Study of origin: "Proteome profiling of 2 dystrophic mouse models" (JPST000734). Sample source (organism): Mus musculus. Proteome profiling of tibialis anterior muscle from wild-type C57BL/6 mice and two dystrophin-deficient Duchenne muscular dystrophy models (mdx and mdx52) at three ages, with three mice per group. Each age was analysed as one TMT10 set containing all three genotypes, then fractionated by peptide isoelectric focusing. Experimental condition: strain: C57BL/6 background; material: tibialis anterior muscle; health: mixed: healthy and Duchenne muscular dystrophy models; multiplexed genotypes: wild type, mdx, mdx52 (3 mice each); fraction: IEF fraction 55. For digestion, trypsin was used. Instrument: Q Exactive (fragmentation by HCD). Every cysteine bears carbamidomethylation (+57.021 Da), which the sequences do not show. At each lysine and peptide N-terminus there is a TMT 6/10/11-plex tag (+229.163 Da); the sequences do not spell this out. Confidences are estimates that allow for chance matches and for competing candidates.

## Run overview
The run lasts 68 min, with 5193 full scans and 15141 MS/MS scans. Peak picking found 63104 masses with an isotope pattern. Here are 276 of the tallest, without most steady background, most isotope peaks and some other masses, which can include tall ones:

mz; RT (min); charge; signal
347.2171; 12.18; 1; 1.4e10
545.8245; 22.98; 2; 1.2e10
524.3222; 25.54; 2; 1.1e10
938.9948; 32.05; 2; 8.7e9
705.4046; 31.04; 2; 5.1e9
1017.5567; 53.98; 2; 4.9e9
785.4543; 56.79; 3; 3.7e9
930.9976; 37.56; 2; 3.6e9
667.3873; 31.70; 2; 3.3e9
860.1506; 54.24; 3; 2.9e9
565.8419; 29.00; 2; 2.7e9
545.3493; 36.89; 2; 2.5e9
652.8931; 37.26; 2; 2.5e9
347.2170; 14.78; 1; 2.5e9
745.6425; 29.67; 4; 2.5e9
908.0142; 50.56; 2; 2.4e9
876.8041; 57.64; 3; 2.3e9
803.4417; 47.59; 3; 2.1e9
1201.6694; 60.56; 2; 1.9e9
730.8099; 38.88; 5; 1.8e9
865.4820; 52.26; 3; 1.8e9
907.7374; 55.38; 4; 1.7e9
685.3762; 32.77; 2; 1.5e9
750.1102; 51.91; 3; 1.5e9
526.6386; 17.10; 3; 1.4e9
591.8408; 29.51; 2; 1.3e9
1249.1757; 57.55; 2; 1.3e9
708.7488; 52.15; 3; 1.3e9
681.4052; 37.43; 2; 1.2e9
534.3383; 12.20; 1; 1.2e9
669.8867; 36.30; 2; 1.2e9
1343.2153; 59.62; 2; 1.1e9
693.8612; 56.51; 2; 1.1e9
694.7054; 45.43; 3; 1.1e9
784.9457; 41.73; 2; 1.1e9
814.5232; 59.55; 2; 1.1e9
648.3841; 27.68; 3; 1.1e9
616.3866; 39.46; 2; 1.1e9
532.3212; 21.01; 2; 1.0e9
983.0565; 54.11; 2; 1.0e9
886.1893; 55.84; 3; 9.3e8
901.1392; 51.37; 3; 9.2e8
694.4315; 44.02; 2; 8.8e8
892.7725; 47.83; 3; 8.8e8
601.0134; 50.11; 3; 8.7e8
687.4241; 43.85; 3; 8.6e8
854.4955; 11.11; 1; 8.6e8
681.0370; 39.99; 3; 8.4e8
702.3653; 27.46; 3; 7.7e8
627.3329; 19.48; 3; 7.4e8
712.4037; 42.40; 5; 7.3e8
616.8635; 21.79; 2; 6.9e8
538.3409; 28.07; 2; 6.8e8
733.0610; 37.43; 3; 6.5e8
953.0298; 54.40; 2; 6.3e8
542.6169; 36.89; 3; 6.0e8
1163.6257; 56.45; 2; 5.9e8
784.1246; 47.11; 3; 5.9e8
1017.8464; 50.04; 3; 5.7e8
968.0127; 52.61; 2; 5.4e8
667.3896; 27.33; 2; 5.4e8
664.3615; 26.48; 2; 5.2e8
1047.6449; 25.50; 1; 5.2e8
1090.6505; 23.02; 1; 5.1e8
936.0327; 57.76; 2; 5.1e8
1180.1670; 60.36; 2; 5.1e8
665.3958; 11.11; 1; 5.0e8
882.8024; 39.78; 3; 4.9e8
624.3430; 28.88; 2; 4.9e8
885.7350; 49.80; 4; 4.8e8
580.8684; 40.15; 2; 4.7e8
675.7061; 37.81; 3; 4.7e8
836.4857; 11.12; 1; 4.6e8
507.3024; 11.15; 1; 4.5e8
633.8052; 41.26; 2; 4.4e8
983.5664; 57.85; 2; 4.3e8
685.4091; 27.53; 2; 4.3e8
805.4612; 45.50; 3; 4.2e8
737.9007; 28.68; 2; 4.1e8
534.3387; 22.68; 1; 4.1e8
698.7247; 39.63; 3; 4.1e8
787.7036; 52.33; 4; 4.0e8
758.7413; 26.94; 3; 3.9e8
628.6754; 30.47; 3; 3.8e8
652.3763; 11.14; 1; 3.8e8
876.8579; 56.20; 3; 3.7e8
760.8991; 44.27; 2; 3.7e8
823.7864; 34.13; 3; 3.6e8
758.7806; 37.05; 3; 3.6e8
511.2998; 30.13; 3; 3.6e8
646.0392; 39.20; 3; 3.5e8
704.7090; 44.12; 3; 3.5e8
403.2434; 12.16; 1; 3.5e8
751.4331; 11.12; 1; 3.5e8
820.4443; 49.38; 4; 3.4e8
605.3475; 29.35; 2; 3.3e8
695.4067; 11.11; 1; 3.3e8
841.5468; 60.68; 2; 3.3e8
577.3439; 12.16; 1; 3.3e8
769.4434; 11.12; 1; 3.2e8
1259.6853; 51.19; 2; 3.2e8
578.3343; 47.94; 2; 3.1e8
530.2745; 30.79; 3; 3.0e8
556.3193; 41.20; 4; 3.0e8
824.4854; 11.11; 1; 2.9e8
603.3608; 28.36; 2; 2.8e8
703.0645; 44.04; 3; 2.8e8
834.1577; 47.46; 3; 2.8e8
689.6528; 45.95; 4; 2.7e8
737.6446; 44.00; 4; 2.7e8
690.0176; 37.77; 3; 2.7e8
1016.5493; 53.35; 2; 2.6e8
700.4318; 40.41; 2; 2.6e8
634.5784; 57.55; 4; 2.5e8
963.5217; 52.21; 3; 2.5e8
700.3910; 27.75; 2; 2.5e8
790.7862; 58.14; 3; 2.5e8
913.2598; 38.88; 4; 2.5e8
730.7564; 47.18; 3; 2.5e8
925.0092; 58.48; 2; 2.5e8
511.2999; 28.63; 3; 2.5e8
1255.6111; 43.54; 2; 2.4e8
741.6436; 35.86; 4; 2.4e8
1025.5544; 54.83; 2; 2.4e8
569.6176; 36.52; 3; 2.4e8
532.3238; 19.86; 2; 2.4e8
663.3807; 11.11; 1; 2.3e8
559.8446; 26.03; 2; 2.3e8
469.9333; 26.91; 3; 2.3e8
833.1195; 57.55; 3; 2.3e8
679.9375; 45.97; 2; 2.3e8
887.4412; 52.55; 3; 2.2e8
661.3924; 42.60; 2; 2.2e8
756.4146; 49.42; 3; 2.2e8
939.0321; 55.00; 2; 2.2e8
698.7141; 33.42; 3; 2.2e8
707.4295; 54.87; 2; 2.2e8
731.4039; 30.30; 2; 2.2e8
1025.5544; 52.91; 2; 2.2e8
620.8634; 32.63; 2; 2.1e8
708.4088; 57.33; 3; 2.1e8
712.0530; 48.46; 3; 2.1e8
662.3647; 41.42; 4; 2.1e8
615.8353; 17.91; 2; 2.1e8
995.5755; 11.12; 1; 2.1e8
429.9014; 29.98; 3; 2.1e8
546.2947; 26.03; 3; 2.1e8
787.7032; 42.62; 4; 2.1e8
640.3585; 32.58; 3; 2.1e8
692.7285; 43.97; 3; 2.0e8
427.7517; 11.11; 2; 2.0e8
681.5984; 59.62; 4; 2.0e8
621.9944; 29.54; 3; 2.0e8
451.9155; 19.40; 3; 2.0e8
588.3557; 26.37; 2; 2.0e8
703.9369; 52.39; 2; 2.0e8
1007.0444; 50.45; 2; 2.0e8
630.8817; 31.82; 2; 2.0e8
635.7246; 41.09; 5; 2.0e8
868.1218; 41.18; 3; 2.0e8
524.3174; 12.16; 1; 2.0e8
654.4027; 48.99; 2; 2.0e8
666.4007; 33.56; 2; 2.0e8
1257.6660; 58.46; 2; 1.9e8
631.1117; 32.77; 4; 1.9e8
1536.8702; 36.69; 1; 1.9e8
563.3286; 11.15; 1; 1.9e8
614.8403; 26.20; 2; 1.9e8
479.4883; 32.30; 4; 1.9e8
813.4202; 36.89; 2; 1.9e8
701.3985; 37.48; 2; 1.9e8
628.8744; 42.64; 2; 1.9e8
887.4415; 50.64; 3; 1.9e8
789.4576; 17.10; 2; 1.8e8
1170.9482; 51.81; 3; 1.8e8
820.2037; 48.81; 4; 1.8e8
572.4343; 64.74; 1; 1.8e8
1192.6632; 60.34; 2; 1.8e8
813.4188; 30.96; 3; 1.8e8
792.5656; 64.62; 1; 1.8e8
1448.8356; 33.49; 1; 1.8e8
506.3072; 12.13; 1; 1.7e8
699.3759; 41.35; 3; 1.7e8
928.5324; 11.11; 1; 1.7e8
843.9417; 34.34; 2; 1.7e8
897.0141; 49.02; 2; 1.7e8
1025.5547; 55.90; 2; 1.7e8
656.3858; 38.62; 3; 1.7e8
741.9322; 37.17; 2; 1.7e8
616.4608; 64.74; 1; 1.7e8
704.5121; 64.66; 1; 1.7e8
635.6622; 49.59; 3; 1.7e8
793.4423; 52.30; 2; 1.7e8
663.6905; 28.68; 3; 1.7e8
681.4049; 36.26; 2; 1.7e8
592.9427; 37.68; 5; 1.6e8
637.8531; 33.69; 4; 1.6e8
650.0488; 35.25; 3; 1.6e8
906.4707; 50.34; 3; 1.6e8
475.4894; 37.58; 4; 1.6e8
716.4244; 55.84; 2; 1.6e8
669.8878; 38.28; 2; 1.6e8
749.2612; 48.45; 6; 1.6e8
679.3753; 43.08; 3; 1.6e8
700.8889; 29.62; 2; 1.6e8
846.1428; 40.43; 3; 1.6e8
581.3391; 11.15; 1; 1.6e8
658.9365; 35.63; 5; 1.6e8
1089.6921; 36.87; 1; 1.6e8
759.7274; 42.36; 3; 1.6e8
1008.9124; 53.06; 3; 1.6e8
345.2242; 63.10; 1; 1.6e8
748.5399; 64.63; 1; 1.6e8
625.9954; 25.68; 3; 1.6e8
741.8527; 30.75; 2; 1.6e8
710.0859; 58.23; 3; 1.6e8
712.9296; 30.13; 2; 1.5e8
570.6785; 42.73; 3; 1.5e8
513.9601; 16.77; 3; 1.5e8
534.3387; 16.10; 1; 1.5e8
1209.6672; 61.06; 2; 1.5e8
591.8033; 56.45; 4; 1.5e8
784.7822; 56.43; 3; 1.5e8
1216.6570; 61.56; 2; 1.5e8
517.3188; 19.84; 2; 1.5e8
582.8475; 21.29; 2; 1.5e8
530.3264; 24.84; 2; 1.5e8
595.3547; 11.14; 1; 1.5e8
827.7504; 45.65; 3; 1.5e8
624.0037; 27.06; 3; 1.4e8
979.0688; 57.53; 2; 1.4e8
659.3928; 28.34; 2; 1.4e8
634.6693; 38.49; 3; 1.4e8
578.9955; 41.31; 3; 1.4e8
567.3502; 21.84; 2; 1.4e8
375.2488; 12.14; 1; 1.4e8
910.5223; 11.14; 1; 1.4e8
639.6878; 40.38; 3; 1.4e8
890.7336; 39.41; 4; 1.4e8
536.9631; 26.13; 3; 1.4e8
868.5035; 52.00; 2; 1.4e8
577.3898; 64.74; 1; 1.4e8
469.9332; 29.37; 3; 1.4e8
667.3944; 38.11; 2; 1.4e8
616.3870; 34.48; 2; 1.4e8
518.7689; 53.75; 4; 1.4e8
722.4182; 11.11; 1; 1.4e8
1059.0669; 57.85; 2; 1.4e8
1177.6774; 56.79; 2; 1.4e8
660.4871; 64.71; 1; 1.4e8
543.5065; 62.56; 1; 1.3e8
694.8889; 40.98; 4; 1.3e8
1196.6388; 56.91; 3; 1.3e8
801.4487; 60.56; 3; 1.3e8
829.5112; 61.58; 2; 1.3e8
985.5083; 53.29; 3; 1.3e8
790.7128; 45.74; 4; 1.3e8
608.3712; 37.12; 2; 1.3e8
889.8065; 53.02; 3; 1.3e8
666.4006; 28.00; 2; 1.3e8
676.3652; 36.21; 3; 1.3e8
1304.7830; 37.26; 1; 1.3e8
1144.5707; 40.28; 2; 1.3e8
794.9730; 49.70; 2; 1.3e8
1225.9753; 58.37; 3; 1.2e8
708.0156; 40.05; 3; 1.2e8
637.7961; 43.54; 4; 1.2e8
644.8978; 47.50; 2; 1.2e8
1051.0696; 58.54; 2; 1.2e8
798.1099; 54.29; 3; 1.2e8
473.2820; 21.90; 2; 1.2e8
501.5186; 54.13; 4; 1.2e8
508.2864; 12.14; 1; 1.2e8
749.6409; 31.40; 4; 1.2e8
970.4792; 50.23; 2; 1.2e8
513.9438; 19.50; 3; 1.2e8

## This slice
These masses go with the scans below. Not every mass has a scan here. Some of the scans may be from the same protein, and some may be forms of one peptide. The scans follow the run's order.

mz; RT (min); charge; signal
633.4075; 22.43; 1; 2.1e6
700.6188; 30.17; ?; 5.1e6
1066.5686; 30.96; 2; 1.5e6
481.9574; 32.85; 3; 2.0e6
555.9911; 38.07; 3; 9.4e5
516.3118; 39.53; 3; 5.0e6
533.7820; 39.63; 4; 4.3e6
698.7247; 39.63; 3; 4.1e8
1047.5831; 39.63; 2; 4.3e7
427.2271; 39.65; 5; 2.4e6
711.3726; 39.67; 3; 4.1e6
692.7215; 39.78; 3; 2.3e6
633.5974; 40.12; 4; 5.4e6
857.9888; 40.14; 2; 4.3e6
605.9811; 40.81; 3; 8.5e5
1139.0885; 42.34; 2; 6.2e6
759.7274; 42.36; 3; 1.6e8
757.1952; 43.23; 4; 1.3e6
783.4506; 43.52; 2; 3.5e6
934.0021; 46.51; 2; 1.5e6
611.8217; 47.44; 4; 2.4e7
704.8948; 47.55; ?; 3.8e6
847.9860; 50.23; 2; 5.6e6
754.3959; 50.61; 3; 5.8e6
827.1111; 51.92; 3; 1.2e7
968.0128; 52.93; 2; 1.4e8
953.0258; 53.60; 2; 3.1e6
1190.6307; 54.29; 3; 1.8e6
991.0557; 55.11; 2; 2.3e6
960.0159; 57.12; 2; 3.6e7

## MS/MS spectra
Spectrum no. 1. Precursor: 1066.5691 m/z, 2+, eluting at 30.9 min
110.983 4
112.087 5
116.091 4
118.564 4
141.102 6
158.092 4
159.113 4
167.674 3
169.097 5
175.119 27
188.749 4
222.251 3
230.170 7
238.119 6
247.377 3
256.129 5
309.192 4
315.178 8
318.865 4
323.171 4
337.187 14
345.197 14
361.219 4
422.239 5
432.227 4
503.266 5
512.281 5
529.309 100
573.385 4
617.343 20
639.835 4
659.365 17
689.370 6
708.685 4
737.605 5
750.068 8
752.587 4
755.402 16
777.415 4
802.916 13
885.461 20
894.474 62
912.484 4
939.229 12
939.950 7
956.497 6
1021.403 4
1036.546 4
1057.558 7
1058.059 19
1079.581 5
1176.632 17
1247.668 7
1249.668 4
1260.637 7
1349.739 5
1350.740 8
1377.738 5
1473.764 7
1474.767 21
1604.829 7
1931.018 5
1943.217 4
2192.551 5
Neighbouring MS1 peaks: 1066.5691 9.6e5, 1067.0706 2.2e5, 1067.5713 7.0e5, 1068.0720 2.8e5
Ion assignments:
175.119 y1
361.219 y3
529.309 y5
755.402 y7
1079.581 y11
1176.632 y12
1247.668 y13
1473.764 y15
894.474 y18++
345.197 b1
432.227 b2
503.266 b3
659.365 b4
885.461 b6
956.497 b7
639.835 b11++
1377.738 b12
689.370 b12++
1474.767 b13
158.092 y1-NH3
512.281 y5-NH3
1260.637 b11-H2O
1349.739 a12
1057.558 prec-H2O++
1058.059 prec-NH3++
141.102 internal AP-CO
169.097 internal AP
238.119 internal PAS-H2O
256.129 internal PAS
315.178 internal SAR
323.171 internal APGP
422.239 internal PGPAV
112.087 R-NH3 immonium
230.170 cleaved tag
1350.740 a12 isotope
Best hit: N(+0.98)SARPEAPGPAVPEPASVR
Confidence: 0.99
From: Synaptopodin 2-like protein (Synpo2l, Q8BWB1)

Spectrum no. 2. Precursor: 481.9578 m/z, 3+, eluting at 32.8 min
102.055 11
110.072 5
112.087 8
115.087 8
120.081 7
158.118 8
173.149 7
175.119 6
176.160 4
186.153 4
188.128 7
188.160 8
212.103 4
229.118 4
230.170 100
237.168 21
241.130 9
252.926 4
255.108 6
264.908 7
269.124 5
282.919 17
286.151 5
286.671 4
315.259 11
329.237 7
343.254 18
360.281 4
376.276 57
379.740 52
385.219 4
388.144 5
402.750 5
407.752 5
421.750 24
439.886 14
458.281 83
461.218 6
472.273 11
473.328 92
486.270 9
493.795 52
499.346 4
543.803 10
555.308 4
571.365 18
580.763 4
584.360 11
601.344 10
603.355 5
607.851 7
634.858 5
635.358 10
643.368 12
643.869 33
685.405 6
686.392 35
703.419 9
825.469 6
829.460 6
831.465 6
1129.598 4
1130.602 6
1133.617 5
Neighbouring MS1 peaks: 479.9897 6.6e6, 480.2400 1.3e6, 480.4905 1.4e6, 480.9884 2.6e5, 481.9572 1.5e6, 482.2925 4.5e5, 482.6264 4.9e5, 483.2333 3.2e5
Ion assignments:
376.276 y1
473.328 y2
237.168 y2++
379.740 y4++
493.795 y6++
343.254 b1
458.281 b2
571.365 b3
686.392 b4
421.750 b5++
486.270 b6++
584.360 y3-H2O
825.469 b5-NH3
315.259 a1
229.118 internal DL
286.151 internal RE
385.219 internal LDR
102.055 E immonium
112.087 R-NH3 immonium
230.170 cleaved tag
Best hit: LDLDREPK
Confidence: 0.99
From: Protein phosphatase 1 regulatory subunit 37 (Ppp1r37, Q8BKR5)

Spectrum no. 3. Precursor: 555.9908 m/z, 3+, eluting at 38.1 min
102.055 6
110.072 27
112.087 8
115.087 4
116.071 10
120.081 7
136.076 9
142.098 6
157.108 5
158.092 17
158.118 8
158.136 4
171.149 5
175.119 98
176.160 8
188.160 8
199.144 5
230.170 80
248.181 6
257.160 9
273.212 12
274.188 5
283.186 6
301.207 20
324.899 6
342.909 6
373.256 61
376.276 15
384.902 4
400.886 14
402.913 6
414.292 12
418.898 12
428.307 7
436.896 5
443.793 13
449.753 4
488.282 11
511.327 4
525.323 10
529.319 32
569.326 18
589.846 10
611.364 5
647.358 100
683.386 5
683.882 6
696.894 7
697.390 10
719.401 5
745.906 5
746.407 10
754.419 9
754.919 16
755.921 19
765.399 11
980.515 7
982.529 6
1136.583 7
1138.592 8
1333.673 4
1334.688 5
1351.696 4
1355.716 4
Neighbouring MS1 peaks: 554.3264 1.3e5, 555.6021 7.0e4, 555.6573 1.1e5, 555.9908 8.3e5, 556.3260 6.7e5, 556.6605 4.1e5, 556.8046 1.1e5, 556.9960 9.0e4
Ion assignments:
175.119 y1
274.188 y2
373.256 y3
488.282 y4
569.326 y7++
683.386 y9++
301.207 b1
414.292 b2
529.319 b3
443.793 b4++
525.323 b5++
589.846 b6++
647.358 b7++
696.894 b8++
157.108 y1-H2O
158.092 y1-NH3
257.160 y2-NH3
273.212 a1
171.149 internal VV-CO
199.144 internal VV
765.399 internal DKYE
102.055 E immonium
112.087 R-NH3 immonium
136.076 Y immonium
230.170 cleaved tag
683.882 y9++ isotope
697.390 b8++ isotope
Best hit: ALDKYEDVVR
Confidence: 0.99
From: Periplakin (Ppl, Q9R269)

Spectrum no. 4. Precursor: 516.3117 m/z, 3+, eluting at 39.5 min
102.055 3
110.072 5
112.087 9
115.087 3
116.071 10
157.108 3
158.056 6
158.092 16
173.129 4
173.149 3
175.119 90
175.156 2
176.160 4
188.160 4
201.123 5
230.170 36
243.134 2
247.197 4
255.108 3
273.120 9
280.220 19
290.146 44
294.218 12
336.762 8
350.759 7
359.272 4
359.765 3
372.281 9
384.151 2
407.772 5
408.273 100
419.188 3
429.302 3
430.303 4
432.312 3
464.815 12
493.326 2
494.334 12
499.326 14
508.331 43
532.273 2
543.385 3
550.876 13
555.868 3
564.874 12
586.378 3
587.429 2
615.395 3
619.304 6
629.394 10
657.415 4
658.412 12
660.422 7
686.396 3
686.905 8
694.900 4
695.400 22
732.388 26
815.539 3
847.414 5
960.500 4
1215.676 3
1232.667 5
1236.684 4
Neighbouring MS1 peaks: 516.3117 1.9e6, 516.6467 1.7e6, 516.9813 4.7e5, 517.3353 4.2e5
Ion assignments:
175.119 y1
290.146 y2
419.188 y3
532.273 y4
619.304 y5
732.388 y6
847.414 y7
960.500 y8
587.429 b1
294.218 b1++
350.759 b2++
815.539 b3
408.273 b3++
464.815 b4++
508.331 b5++
564.874 b6++
629.394 b7++
686.905 b8++
157.108 y1-H2O
158.092 y1-NH3
273.120 y2-NH3
499.326 b5-H2O++
555.868 b6-H2O++
173.129 internal LS-CO
201.123 internal LS
243.134 internal LE
102.055 E immonium
112.087 R-NH3 immonium
230.170 cleaved tag
Best hit: KLDLSLEDR
Confidence: 0.99
From: DNA repair protein XRCC1 (Xrcc1, Q60596)

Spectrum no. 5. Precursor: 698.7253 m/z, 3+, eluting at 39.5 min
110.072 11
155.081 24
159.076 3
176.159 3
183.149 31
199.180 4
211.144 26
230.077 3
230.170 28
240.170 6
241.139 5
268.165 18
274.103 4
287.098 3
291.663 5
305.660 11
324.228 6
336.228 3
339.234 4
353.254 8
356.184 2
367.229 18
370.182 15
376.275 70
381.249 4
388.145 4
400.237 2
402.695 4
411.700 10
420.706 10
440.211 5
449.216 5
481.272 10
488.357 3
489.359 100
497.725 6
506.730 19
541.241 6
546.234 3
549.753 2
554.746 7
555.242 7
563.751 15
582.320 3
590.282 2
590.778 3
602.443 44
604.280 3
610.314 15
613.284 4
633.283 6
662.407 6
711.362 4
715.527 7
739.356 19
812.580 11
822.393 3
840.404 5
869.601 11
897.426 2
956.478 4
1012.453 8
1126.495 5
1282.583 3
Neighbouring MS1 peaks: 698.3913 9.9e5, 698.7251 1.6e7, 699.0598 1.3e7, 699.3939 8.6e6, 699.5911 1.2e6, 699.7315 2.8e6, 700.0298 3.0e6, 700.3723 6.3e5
Ion assignments:
376.275 y1
489.359 y2
602.443 y3
715.527 y4
812.580 y5
869.601 y6
367.229 b1
481.272 b2
241.139 b2++
610.314 b3
305.660 b3++
739.356 b4
370.182 b4++
840.404 b5
420.706 b5++
897.426 b6
449.216 b6++
1012.453 b7
506.730 b7++
1126.495 b8
563.751 b8++
613.284 b9++
1282.583 b10
822.393 b5-H2O
411.700 b5-H2O++
440.211 b6-H2O++
497.725 b7-H2O++
554.746 b8-H2O++
555.242 b8-NH3++
604.280 b9-H2O++
633.283 b10-NH3++
339.234 a1
582.320 a3
711.362 a4
155.081 internal GP
159.076 internal TG
183.149 internal PL-CO
211.144 internal PL
230.077 internal DN
268.165 internal GPL
274.103 internal TGD
287.098 internal GDN
324.228 internal PLI
381.249 internal GPLI
388.145 internal TGDN
110.072 H immonium
230.170 cleaved tag
Best hit: HNEETGDNVGPLIIK
Confidence: 0.99
From: CDGSH iron-sulfur domain-containing protein 1 (Cisd1, Q91WS0)

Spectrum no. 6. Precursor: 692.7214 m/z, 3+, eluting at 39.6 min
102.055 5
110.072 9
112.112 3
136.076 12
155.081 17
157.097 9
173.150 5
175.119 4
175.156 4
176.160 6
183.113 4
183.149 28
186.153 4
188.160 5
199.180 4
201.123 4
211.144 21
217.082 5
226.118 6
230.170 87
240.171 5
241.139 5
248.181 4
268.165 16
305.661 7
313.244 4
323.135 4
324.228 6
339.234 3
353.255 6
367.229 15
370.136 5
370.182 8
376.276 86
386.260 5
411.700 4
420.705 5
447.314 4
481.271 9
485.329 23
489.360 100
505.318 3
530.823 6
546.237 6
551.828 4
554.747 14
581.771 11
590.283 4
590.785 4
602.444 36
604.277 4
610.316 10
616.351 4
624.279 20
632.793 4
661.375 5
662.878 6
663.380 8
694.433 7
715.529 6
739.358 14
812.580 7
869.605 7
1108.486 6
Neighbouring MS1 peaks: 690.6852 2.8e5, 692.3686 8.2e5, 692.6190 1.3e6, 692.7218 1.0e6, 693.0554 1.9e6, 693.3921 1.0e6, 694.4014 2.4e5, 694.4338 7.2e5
Against scan 5, the neutral mass is about 18.01 Da lighter. Shared peaks include scan 5's b4++, b5++, y1, y2, y3, y4, y5 and y6. Shifted by that mass, divided by the ion's charge: scan 5's b8 to 1108.486, b8++ to 554.747, b9++ to 604.277.
Ion assignments:
376.276 y1
489.360 y2
602.444 y3
715.529 y4
812.580 y5
869.605 y6
367.229 b1
481.271 b2
241.139 b2++
610.316 b3
305.661 b3++
739.358 b4
370.182 b4++
420.705 b5++
1108.486 b8
554.747 b8++
604.277 b9++
632.793 b10++
411.700 b5-H2O++
546.237 b8-NH3++
624.279 b10-NH3++
339.234 a1
155.081 internal GP
157.097 internal VG
183.149 internal PL-CO
211.144 internal PL
268.165 internal GPL
324.228 internal PLI
370.136 internal TGD(-18.01)N
102.055 E immonium
110.072 H immonium
230.170 cleaved tag
Best hit: HNEETGD(-18.01)NVGPLIIK
Confidence: 0.70
Alternative assignments: HNEET(-18.01)GDNVGPLIIK [0.15]
From: CDGSH iron-sulfur domain-containing protein 1 (Cisd1, Q91WS0)

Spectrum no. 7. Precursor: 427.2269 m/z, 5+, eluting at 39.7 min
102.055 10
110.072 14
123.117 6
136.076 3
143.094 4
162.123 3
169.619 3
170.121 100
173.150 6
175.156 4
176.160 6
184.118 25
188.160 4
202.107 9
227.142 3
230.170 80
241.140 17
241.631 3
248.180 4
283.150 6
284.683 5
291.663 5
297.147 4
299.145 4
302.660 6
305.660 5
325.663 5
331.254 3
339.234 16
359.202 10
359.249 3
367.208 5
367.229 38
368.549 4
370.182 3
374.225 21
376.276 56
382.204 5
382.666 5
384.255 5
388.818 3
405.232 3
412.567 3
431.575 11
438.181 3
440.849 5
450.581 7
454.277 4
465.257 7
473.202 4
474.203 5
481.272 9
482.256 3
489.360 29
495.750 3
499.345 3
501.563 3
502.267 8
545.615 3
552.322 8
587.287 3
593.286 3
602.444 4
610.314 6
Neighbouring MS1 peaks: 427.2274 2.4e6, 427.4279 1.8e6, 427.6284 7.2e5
Compared with scan 5, the neutral mass is about 37.94 Da heavier. Shared peaks include scan 5's b2, b2++, b3, b3++, b4++, y1, y2 and y3.
Ion assignments:
376.276 y1
489.360 y2
602.444 y3
367.229 b1
184.118 b1++
481.272 b2
241.140 b2++
610.314 b3
305.660 b3++
370.182 b4++
359.249 y1-NH3
593.286 b3-NH3
297.147 b3-NH3++
339.234 a1
102.055 E immonium
110.072 H immonium
230.170 cleaved tag
Best hit: HNEETGDNVGPLIIK with a calcium ion in place of two protons (+37.947 Da) (unlocalised)
Confidence: 0.90
From: CDGSH iron-sulfur domain-containing protein 1 (Cisd1, Q91WS0)

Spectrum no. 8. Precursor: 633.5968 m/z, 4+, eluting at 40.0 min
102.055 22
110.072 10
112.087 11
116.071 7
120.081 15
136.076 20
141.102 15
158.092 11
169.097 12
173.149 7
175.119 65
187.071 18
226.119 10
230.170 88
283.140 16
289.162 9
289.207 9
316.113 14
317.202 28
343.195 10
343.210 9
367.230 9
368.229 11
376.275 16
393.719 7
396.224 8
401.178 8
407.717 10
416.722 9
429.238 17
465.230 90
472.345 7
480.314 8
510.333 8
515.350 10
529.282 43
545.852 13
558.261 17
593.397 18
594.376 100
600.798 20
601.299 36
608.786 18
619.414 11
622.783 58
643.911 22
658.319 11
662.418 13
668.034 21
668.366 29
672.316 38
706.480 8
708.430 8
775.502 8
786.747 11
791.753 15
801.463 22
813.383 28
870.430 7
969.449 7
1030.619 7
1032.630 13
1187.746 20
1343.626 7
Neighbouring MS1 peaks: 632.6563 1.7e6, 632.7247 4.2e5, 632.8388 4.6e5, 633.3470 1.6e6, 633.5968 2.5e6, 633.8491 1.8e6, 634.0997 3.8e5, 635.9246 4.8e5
Ion assignments:
175.119 y1
510.333 y7++
545.852 y8++
1187.746 y9
594.376 y9++
643.911 y10++
708.430 y11++
801.463 y13++
668.034 y16+++
317.202 b1
529.282 b3
343.195 b4++
407.717 b5++
465.230 b6++
558.261 b8++
622.783 b9++
1343.626 b10
672.316 b10++
813.383 b14++
158.092 y1-NH3
515.350 y2-NH3
662.418 y3-NH3
775.502 y4-NH3
969.449 b7-NH3
289.207 a1
141.102 internal PA-CO
169.097 internal PA
187.071 internal GE
226.119 internal PAG
283.140 internal PAGG
316.113 internal GEE
396.224 internal PAGGI
401.178 internal DRE
102.055 E immonium
112.087 R-NH3 immonium
120.081 F immonium
230.170 cleaved tag
668.366 y16+++ isotope
Best hit: SPDREDGEEVPAGGILFKR at M+1
Confidence: 0.99
From: Synemin (Synm, Q70IV5)

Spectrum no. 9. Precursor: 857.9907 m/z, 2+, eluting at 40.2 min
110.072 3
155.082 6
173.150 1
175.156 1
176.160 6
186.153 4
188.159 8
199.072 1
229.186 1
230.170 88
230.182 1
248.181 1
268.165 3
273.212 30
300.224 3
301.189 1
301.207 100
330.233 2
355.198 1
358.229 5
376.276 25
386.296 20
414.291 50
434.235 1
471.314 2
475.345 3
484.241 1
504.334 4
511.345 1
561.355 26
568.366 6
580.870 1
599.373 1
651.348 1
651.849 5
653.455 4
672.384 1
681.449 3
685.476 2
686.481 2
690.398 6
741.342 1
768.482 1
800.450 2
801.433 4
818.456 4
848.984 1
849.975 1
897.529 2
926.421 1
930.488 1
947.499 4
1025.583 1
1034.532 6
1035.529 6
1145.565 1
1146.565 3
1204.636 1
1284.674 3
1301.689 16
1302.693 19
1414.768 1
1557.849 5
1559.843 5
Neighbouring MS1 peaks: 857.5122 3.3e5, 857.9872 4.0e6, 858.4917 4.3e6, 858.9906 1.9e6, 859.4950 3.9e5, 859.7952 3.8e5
Ion assignments:
376.276 y1
504.334 y2
561.355 y3
690.398 y4
818.456 y5
947.499 y6
1034.532 y7
1204.636 y9
1301.689 y10
651.348 y10++
1414.768 y11
301.207 b1
414.291 b2
511.345 b3
568.366 b4
681.449 b5
768.482 b6
897.529 b7
1025.583 b8
672.384 y4-H2O
800.450 y5-H2O
801.433 y5-NH3
1284.674 y10-NH3
273.212 a1
386.296 a2
653.455 a5
848.984 prec-H2O++
155.082 internal PG
268.165 internal LPG
355.198 internal PGLS
484.241 internal PGLSE
230.170 cleaved tag
1035.529 y7 isotope
1302.693 y10 isotope
Best hit: ALPGLSEQEGQK
Confidence: 0.99
From: Glypican-1 (Gpc1, Q9QZF2)

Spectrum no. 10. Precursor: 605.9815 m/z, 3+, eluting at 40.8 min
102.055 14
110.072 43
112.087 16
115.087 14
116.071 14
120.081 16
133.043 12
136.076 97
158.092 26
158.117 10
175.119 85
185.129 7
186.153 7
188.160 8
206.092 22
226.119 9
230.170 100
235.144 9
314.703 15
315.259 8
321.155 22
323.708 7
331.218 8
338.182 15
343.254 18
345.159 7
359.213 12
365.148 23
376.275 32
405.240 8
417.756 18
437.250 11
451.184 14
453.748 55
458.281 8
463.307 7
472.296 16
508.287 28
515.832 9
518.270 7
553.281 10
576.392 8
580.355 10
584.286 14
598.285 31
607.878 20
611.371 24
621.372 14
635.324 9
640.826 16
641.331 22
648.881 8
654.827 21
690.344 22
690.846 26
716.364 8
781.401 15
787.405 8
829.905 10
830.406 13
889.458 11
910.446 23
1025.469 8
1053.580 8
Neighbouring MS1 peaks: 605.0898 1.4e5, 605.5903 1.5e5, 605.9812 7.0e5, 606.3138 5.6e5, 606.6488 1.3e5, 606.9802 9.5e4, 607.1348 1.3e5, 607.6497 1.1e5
Ion assignments:
175.119 y1
338.182 y2
437.250 y3
508.287 y4
621.372 y5
781.401 y6
910.446 y7
1025.469 y8
343.254 b1
472.296 b2
314.703 b3++
453.748 b5++
518.270 b6++
598.285 b7++
654.827 b8++
690.344 b9++
158.092 y1-NH3
321.155 y2-NH3
611.371 b3-NH3
889.458 b5-NH3
315.259 a1
185.129 internal LA
345.159 internal CLA
102.055 E immonium
112.087 R-NH3 immonium
133.043 C(cam) immonium
136.076 Y immonium
230.170 cleaved tag
690.846 b9++ isotope
Best hit: LERYDECLAVYR
Confidence: 0.99
From: Signal recognition particle subunit SRP72 (Srp72, F8VQC1)

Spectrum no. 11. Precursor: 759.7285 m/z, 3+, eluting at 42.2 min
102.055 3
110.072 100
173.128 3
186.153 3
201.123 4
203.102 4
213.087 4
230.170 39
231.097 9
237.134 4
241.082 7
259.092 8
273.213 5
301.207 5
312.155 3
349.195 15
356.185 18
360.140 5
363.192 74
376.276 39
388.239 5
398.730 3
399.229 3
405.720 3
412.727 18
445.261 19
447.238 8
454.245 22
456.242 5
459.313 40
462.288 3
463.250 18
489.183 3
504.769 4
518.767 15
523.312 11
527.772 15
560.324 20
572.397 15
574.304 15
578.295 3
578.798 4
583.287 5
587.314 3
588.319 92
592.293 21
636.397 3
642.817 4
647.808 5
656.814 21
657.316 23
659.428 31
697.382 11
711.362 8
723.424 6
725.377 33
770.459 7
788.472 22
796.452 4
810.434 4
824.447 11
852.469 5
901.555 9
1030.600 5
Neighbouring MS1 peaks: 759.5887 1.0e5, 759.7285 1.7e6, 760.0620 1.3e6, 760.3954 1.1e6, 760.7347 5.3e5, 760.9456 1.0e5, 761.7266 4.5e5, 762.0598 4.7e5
Ion assignments:
376.276 y1
523.312 y2
636.397 y3
723.424 y4
852.469 y5
301.207 b1
388.239 b2
445.261 b3
588.319 b4
725.377 b5
363.192 b5++
824.447 b6
412.727 b6++
463.250 b7++
527.772 b8++
592.293 b9++
656.814 b10++
459.313 y2-CH4SO
572.397 y3-CH4SO
659.428 y4-CH4SO
788.472 y5-CH4SO
901.555 y6-CH4SO
1030.600 y7-CH4SO
454.245 b7-H2O++
518.767 b8-H2O++
583.287 b9-H2O++
647.808 b10-H2O++
273.213 a1
560.324 a4
697.382 a5
796.452 a6
173.128 internal VT-CO
201.123 internal VT
203.102 internal TE-CO
213.087 internal TE-H2O
231.097 internal TE
237.134 internal HV
241.082 internal EE-H2O
259.092 internal EE
360.140 internal TEE
489.183 internal TEEE
102.055 E immonium
110.072 H immonium
230.170 cleaved tag
657.316 b10++ isotope
Best hit: ASGE(+14.02)HVTEEEIESLM(+15.99)K
Confidence: 0.90
From: Troponin C, skeletal muscle (Tnnc2, P20801)

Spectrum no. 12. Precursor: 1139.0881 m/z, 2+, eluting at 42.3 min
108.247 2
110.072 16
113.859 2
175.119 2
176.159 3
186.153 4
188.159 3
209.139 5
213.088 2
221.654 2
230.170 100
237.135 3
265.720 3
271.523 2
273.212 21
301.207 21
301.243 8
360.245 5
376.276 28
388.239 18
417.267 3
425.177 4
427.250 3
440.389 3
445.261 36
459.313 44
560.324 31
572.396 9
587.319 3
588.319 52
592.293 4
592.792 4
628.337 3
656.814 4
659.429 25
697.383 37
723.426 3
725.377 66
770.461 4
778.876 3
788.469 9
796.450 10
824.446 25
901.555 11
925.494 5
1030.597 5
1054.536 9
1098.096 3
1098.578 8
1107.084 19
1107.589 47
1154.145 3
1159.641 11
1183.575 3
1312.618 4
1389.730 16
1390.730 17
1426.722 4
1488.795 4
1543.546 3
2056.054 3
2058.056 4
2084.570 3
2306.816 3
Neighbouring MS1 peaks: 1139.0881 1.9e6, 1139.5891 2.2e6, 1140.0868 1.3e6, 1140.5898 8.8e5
The same neutral mass as scan 11, at another charge and at about the same time. Recurring here: that scan's b3, b4, b5, b6, b9++, b10++, y1 and y4.
Ion assignments:
376.276 y1
723.426 y4
301.207 b1
388.239 b2
445.261 b3
588.319 b4
725.377 b5
824.446 b6
925.494 b7
1054.536 b8
1183.575 b9
592.293 b9++
1312.618 b10
656.814 b10++
459.313 y2-CH4SO
572.396 y3-CH4SO
659.429 y4-CH4SO
788.469 y5-CH4SO
901.555 y6-CH4SO
1030.597 y7-CH4SO
1159.641 y8-CH4SO
1389.730 y10-CH4SO
1488.795 y11-CH4SO
427.250 b3-H2O
273.212 a1
360.245 a2
417.267 a3
560.324 a4
697.383 a5
796.450 a6
1107.084 prec-CH4SO++
209.139 internal HV-CO
237.135 internal HV
425.177 internal SGE(+14.02)H
110.072 H immonium
230.170 cleaved tag
592.792 b9++ isotope
1107.589 prec-CH4SO++ isotope
1390.730 y10-CH4SO isotope
Best hit: ASGE(+14.02)HVTEEEIESLM(+15.99)K
Confidence: 0.90
From: Troponin C, skeletal muscle (Tnnc2, P20801)

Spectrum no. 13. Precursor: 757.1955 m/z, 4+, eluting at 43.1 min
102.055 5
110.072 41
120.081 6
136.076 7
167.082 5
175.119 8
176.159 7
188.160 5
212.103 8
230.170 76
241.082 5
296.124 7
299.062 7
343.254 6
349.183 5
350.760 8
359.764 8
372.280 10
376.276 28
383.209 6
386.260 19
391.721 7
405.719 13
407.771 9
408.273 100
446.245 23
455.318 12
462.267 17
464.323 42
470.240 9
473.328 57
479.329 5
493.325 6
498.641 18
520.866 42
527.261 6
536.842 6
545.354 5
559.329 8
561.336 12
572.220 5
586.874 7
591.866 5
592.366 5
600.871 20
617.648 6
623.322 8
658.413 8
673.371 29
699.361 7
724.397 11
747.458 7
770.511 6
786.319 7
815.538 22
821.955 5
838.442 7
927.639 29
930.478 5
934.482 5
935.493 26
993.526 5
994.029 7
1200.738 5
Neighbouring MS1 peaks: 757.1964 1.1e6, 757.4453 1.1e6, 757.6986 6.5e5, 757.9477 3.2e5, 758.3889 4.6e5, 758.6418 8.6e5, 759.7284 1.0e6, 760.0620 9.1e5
Ion assignments:
376.276 y1
473.328 y2
927.639 y4
464.323 y4++
520.866 y5++
343.254 b1
350.760 b2++
815.538 b3
408.273 b3++
493.325 b5++
536.842 b6++
1200.738 b7
600.871 b7++
821.955 b11++
993.526 b14++
455.318 y2-H2O
591.866 b7-H2O++
572.220 internal PSEEE
102.055 E immonium
230.170 cleaved tag
592.366 b7-H2O++ isotope
994.029 b14++ isotope
Best hit: LKN(+0.98)GLSQPSEEEVDIPKPK
Confidence: 0.99
From: Nucleolar RNA helicase 2 (Ddx21, Q9JIK5)

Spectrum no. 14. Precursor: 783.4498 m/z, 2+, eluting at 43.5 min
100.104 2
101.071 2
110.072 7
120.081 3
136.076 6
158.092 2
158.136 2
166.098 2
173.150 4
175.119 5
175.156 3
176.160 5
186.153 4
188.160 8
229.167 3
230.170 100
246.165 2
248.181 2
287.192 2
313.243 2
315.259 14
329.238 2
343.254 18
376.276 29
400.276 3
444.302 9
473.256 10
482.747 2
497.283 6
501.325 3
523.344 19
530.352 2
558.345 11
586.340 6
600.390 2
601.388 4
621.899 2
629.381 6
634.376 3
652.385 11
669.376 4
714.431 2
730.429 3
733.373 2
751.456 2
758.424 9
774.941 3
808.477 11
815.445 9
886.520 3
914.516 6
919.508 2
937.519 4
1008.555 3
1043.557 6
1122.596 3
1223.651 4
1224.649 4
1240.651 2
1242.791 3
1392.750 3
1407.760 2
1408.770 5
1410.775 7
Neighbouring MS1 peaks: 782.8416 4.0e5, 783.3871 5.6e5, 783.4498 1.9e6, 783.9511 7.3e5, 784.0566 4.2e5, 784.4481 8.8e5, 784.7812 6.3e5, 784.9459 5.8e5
Ion assignments:
376.276 y1
523.344 y2
652.385 y3
751.456 y4
808.477 y5
937.519 y6
1008.555 y7
1122.596 y8
1223.651 y9
343.254 b1
444.302 b2
558.345 b3
629.381 b4
758.424 b5
815.445 b6
914.516 b7
1043.557 b8
634.376 y3-H2O
919.508 y6-H2O
315.259 a1
530.352 a3
601.388 a4
730.429 a5
886.520 a7
774.941 prec-NH3++
120.081 F immonium
230.170 cleaved tag
1224.649 y9 isotope
Best hit: LTNAEGVEFK
Confidence: 0.99
From: Signal recognition particle subunit SRP72 (Srp72, F8VQC1)

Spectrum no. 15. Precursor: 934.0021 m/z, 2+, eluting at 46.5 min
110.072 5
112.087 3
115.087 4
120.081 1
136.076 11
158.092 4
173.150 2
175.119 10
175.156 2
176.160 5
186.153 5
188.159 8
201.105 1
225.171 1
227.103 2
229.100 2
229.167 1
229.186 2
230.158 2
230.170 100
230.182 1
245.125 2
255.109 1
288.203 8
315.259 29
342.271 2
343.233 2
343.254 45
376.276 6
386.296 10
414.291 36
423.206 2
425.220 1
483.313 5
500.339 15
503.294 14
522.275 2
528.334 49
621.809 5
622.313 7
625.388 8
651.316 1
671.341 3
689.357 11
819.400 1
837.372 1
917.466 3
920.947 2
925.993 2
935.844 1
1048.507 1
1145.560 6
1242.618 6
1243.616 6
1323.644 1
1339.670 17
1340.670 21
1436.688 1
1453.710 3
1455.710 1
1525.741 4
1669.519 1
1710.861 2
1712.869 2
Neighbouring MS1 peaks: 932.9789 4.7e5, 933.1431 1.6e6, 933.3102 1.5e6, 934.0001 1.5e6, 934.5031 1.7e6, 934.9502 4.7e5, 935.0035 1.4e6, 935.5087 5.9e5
Ion assignments:
175.119 y1
503.294 y5
689.357 y7
917.466 y9
1048.507 y10
1145.560 y11
1242.618 y12
621.809 y12++
1339.670 y13
1453.710 y14
343.254 b1
414.291 b2
528.334 b3
625.388 b4
158.092 y1-NH3
245.125 y2-NH3
671.341 y7-H2O
1436.688 y14-NH3
315.259 a1
386.296 a2
500.339 a3
201.105 internal PM-CO
229.100 internal PM
423.206 internal PPPM
425.220 internal PPMV
522.275 internal PPPMV
651.316 internal PPPMVE
112.087 R-NH3 immonium
230.170 cleaved tag
622.313 y12++ isotope
1243.616 y12 isotope
1340.670 y13 isotope
Best hit: LANPPPMVEGEGLASR
Confidence: 0.99
From: Ankyrin-3 (Ank3, G5E8K5)

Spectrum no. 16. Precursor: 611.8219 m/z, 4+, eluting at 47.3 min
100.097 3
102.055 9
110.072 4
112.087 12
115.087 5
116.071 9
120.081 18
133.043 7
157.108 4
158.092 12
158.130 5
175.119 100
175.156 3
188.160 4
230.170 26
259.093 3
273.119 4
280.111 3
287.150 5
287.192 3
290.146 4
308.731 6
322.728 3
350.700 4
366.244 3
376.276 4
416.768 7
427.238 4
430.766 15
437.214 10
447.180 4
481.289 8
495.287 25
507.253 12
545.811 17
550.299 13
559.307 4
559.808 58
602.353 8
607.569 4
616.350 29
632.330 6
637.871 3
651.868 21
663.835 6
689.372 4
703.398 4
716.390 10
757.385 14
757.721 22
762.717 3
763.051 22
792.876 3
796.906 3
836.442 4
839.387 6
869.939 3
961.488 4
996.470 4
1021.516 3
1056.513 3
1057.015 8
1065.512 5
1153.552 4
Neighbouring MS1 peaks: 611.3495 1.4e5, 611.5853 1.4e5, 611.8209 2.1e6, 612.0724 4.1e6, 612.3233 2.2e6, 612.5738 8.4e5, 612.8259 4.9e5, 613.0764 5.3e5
Ion assignments:
175.119 y1
290.146 y2
437.214 y3
550.299 y4
427.238 y6++
507.253 y7++
663.835 y10++
792.876 y12++
287.192 b1
322.728 b2++
366.244 b3++
430.766 b4++
495.287 b5++
559.808 b6++
616.350 b7++
651.868 b8++
716.390 b9++
869.939 b11++
632.330 b12+++
757.385 b15+++
157.108 y1-H2O
158.092 y1-NH3
273.119 y2-NH3
689.372 y5-NH3
836.442 y6-NH3
996.470 y7-NH3
607.569 prec-NH3++++
259.093 internal EE
102.055 E immonium
112.087 R-NH3 immonium
120.081 F immonium
133.043 C(cam) immonium
230.170 cleaved tag
757.721 b15+++ isotope
Best hit: GKSEEELAECFRIFDR
Confidence: 0.99
From: Troponin C, skeletal muscle (Tnnc2, P20801)

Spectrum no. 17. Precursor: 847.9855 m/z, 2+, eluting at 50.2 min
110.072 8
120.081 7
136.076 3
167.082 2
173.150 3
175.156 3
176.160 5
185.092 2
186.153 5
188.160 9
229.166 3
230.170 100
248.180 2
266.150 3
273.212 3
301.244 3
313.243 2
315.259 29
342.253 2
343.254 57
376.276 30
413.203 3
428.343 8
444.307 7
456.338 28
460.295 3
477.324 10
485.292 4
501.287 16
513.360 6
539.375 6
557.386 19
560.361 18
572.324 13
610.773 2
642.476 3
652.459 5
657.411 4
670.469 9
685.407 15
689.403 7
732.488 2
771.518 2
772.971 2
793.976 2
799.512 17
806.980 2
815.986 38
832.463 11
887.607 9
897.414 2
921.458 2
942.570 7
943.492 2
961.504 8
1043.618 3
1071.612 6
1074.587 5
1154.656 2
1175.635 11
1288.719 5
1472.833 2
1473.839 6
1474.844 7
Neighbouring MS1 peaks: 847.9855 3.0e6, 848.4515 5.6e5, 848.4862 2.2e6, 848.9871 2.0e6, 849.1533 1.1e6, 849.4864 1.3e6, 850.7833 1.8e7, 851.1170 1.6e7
Ion assignments:
376.276 y1
477.324 y2
343.254 b1
456.338 b2
557.386 b3
670.469 b4
799.512 b5
942.570 b6
1071.612 b7
460.295 y2-NH3
560.361 y3-CH4SO
689.403 y4-CH4SO
832.463 y5-CH4SO
961.504 y6-CH4SO
1074.587 y7-CH4SO
1175.635 y8-CH4SO
1288.719 y9-CH4SO
539.375 b3-H2O
652.459 b4-H2O
1154.656 b8-CH4SO
315.259 a1
428.343 a2
642.476 a4
771.518 a5
1043.618 a7
815.986 prec-CH4SO++
230.170 cleaved tag
Best hit: LITLEE(+14.02)EM(+15.99)TK
Confidence: 0.85
From: Protein disulfide-isomerase (P4hb, P09103)

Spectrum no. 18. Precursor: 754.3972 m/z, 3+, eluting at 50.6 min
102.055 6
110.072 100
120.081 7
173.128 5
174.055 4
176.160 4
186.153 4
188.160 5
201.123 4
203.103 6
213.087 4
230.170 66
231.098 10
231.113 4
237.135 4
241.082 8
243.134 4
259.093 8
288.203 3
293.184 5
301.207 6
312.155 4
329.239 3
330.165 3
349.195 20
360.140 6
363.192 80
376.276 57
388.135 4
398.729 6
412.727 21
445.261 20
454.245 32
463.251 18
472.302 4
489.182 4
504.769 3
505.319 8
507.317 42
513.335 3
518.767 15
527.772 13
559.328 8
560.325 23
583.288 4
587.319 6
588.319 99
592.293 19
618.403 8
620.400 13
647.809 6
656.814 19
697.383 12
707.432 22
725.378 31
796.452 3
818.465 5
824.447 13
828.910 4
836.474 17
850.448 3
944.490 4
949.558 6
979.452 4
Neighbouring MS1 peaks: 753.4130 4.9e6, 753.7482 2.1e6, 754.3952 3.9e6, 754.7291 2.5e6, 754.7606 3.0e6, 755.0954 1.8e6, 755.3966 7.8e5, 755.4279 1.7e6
Against scan 12, the neutral mass is about 15.99 Da lighter. The peaks in common include that scan's b1, b3, b4, b5, b6, b9++, b10++ and y1. Moved by the same mass: that scan's y4 to 707.432.
Ion assignments:
376.276 y1
507.317 y2
620.400 y3
707.432 y4
836.474 y5
949.558 y6
301.207 b1
445.261 b3
588.319 b4
725.378 b5
363.192 b5++
824.447 b6
412.727 b6++
463.251 b7++
527.772 b8++
592.293 b9++
656.814 b10++
818.465 y5-H2O
454.245 b7-H2O++
518.767 b8-H2O++
583.288 b9-H2O++
647.809 b10-H2O++
560.325 a4
697.383 a5
796.452 a6
173.128 internal VT-CO
201.123 internal VT
203.103 internal TE-CO
213.087 internal TE-H2O
231.098 internal TE
237.135 internal HV
241.082 internal EE-H2O
243.134 internal EI
259.093 internal EE
312.155 internal VTE-H2O
330.165 internal VTE
360.140 internal TEE
388.135 internal EEE
489.182 internal TEEE
102.055 E immonium
110.072 H immonium
230.170 cleaved tag
Best hit: ASGE(+14.02)HVTEEEIESLMK
Confidence: 0.90
From: Troponin C, skeletal muscle (Tnnc2, P20801)

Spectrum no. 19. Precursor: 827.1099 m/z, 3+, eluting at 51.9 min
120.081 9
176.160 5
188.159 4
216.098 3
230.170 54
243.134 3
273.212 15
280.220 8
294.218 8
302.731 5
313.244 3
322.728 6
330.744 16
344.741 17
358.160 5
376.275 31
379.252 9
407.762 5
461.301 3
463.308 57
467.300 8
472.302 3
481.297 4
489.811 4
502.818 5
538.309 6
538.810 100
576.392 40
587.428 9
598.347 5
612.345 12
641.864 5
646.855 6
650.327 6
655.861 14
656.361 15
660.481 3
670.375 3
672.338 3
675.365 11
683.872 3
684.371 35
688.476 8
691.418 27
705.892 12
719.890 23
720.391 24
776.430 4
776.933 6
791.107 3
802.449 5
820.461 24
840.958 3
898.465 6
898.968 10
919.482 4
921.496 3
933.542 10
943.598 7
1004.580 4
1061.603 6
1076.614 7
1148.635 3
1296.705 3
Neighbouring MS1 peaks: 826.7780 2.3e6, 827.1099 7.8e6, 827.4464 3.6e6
Ion assignments: none
Best hit: no reliable match

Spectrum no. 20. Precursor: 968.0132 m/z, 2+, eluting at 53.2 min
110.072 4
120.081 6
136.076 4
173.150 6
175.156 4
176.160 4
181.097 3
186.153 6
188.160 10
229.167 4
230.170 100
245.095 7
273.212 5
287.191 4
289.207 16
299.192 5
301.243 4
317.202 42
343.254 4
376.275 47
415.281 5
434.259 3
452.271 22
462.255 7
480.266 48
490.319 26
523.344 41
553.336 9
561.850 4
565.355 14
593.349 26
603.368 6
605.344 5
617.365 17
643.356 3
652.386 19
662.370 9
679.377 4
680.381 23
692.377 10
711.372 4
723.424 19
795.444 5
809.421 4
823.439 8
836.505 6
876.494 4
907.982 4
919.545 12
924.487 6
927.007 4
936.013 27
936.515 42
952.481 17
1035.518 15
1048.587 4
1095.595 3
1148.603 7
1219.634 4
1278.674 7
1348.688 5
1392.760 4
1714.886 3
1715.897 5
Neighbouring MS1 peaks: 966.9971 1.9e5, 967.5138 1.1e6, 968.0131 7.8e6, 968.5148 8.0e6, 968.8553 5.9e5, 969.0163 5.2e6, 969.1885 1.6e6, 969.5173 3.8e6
Ion assignments:
376.275 y1
523.344 y2
652.386 y3
723.424 y4
836.505 y5
317.202 b1
480.266 b2
593.349 b3
680.381 b4
823.439 b5
952.481 b6
919.545 y6-CH4SO
1048.587 y7-CH4SO
1278.674 y9-CH4SO
462.255 b2-H2O
662.370 b4-H2O
1035.518 b7-CH4SO
1148.603 b8-CH4SO
1219.634 b9-CH4SO
1348.688 b10-CH4SO
289.207 a1
452.271 a2
565.355 a3
795.444 a5
924.487 a6
936.013 prec-CH4SO++
120.081 F immonium
136.076 Y immonium
230.170 cleaved tag
936.515 prec-CH4SO++ isotope
Best hit: SYLSE(+14.02)EM(+15.99)IAEFK
Confidence: 0.50
Alternative assignments: SYLSEE(+14.02)M(+15.99)IAEFK [0.40]
From: Troponin C, skeletal muscle (Tnnc2, P20801)

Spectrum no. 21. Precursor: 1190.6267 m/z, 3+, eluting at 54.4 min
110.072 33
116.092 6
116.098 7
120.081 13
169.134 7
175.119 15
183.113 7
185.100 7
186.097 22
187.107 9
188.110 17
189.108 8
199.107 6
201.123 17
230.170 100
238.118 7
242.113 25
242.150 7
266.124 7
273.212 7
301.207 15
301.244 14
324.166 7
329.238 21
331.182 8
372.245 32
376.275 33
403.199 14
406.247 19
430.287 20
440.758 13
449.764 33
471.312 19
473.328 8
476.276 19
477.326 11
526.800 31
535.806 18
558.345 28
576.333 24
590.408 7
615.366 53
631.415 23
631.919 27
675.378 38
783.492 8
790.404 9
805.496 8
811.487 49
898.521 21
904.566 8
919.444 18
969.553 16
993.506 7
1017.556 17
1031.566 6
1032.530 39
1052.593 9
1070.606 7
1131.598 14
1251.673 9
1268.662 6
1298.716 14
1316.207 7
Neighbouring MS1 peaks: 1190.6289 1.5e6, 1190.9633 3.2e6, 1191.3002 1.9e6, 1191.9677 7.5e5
Ion assignments:
175.119 y1
675.378 y6
790.404 y7
919.444 y8
1032.530 y9
1131.598 y10
1268.662 y11
329.238 b1
430.287 b2
558.345 b3
615.366 b4
811.487 b6
898.521 b7
969.553 b8
1070.606 b9
1298.716 b11
1052.593 b9-H2O
301.244 a1
783.492 a6
324.166 internal SHV
403.199 internal PTGF
110.072 H immonium
120.081 F immonium
230.170 cleaved tag
Best hit: VTQGPVSATVEVTSPTGFVQSHVLEDVSQSVR
Confidence: 0.99
From: Synemin (Synm, Q70IV5)

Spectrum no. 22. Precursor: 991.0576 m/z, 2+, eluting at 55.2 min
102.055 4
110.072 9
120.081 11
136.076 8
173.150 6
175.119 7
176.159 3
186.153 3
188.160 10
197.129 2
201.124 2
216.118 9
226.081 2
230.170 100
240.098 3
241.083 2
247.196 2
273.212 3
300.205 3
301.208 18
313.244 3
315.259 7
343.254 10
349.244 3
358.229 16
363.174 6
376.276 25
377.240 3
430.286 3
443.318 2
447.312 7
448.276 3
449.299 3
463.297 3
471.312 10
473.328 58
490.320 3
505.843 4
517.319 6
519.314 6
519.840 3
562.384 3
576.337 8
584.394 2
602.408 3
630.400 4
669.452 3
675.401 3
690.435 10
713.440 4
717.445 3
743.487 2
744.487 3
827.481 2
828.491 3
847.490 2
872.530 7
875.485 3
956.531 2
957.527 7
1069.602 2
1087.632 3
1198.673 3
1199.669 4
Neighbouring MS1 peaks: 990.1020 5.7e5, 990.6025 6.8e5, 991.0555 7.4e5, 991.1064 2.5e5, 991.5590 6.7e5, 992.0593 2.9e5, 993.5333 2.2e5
Ion assignments:
376.276 y1
447.312 y2
377.240 b1
448.276 b2
519.314 b3
576.337 b4
675.401 b5
875.485 b7
430.286 y2-NH3
349.244 a1
847.490 a7
102.055 E immonium
120.081 F immonium
230.170 cleaved tag
Best hit: FAAGVAEQFAIAEAK
Confidence: 0.99
From: Protein FAM131A (Fam131a, Q8BWU3)
Probable second peptide in the scan: QILENELQIPVPK/2 at m/z 990.10, with b2 471.312, y2 473.328, b3 584.394, y4 669.452, b4 713.440, b5 827.481, b6 956.531

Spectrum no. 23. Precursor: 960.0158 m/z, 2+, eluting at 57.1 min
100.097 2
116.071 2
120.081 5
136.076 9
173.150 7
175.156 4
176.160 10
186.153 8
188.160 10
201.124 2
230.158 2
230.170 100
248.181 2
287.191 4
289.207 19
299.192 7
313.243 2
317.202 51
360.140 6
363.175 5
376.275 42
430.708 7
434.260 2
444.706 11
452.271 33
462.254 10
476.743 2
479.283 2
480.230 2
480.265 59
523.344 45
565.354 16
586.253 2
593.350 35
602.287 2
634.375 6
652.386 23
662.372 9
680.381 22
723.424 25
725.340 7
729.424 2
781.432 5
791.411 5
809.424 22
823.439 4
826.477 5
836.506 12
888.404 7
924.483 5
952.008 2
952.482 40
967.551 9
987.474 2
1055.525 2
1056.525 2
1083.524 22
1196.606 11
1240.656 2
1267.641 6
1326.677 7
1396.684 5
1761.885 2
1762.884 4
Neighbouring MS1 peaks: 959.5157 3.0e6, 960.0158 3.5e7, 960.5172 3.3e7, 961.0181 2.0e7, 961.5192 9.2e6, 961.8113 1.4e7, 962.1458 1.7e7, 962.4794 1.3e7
Ion assignments:
376.275 y1
523.344 y2
652.386 y3
723.424 y4
836.506 y5
967.551 y6
1326.677 y9
317.202 b1
480.265 b2
593.350 b3
680.381 b4
809.424 b5
952.482 b6
1083.524 b7
1196.606 b8
1267.641 b9
1396.684 b10
634.375 y3-H2O
462.254 b2-H2O
662.372 b4-H2O
791.411 b5-H2O
289.207 a1
452.271 a2
565.354 a3
781.432 a5
924.483 a6
1055.525 a7
201.124 internal LS
360.140 internal SEE(+14.02)
120.081 F immonium
136.076 Y immonium
230.170 cleaved tag
1056.525 a7 isotope
Best hit: SYLSEE(+14.02)MIAEFK
Confidence: 0.90
From: Troponin C, skeletal muscle (Tnnc2, P20801)

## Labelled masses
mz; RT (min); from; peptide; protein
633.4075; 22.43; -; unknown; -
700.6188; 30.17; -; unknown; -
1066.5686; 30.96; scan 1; N(+0.98)SARPEAPGPAVPEPASVR; Synpo2l
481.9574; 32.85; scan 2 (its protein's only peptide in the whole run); LDLDREPK; Ppp1r37 (rests on one peptide)
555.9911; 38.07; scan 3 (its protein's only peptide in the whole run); ALDKYEDVVR; Ppl (rests on one peptide)
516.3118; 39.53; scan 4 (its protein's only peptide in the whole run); KLDLSLEDR; Xrcc1 (rests on one peptide)
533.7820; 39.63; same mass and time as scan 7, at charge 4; HNEETGDNVGPLIIK, carrying a calcium ion in place of two protons (+37.947 Da) at an undetermined site; Cisd1
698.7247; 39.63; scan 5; HNEETGDNVGPLIIK; Cisd1
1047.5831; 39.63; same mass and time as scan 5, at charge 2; HNEETGDNVGPLIIK; Cisd1
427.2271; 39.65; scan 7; HNEETGDNVGPLIIK with a calcium ion in place of two protons (+37.947 Da); the site is not settled; Cisd1
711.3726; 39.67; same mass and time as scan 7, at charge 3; HNEETGDNVGPLIIK, carrying a calcium ion in place of two protons (+37.947 Da) at an undetermined site; Cisd1
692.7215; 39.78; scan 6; HNEETGD(-18.01)NVGPLIIK (site uncertain); Cisd1
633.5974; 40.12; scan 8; SPDREDGEEVPAGGILFKR at M+1; Synm
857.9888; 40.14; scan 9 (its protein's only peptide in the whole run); ALPGLSEQEGQK; Gpc1 (rests on one peptide)
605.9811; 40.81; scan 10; LERYDECLAVYR; Srp72
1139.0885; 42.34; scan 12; ASGE(+14.02)HVTEEEIESLM(+15.99)K; Tnnc2
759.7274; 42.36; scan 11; ASGE(+14.02)HVTEEEIESLM(+15.99)K; Tnnc2
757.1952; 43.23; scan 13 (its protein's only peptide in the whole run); LKN(+0.98)GLSQPSEEEVDIPKPK; Ddx21 (rests on one peptide)
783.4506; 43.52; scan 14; LTNAEGVEFK; Srp72
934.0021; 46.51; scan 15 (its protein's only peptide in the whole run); LANPPPMVEGEGLASR; Ank3 (rests on one peptide)
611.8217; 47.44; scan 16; GKSEEELAECFRIFDR; Tnnc2
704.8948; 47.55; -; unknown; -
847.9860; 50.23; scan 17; LITLEE(+14.02)EM(+15.99)TK; P4hb
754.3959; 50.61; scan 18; ASGE(+14.02)HVTEEEIESLMK; Tnnc2
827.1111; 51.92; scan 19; unknown; -
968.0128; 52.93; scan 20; SYLSE(+14.02)EM(+15.99)IAEFK (site uncertain); Tnnc2
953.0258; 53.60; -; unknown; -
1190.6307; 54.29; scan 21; VTQGPVSATVEVTSPTGFVQSHVLEDVSQSVR; Synm
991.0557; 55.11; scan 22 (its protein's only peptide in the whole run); FAAGVAEQFAIAEAK; Fam131a (rests on one peptide)
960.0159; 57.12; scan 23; SYLSEE(+14.02)MIAEFK; Tnnc2

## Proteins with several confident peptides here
- Scans 8 and 21: 2 peptides of Synemin (Synm, Q70IV5). These scans cover residues 1049-1067 and 1094-1125 of its 1561 residues.
- Scans 10 and 14: 2 peptides of Signal recognition particle subunit SRP72 (Srp72, F8VQC1). These scans cover residues 122-133 and 288-297 of its 671 residues.
- Scans 11, 12, 16, 18, 20 and 23: 3 peptides of Troponin C, skeletal muscle (Tnnc2, P20801). These scans cover residues 10-21, 90-105 and 122-137 of its 160 residues.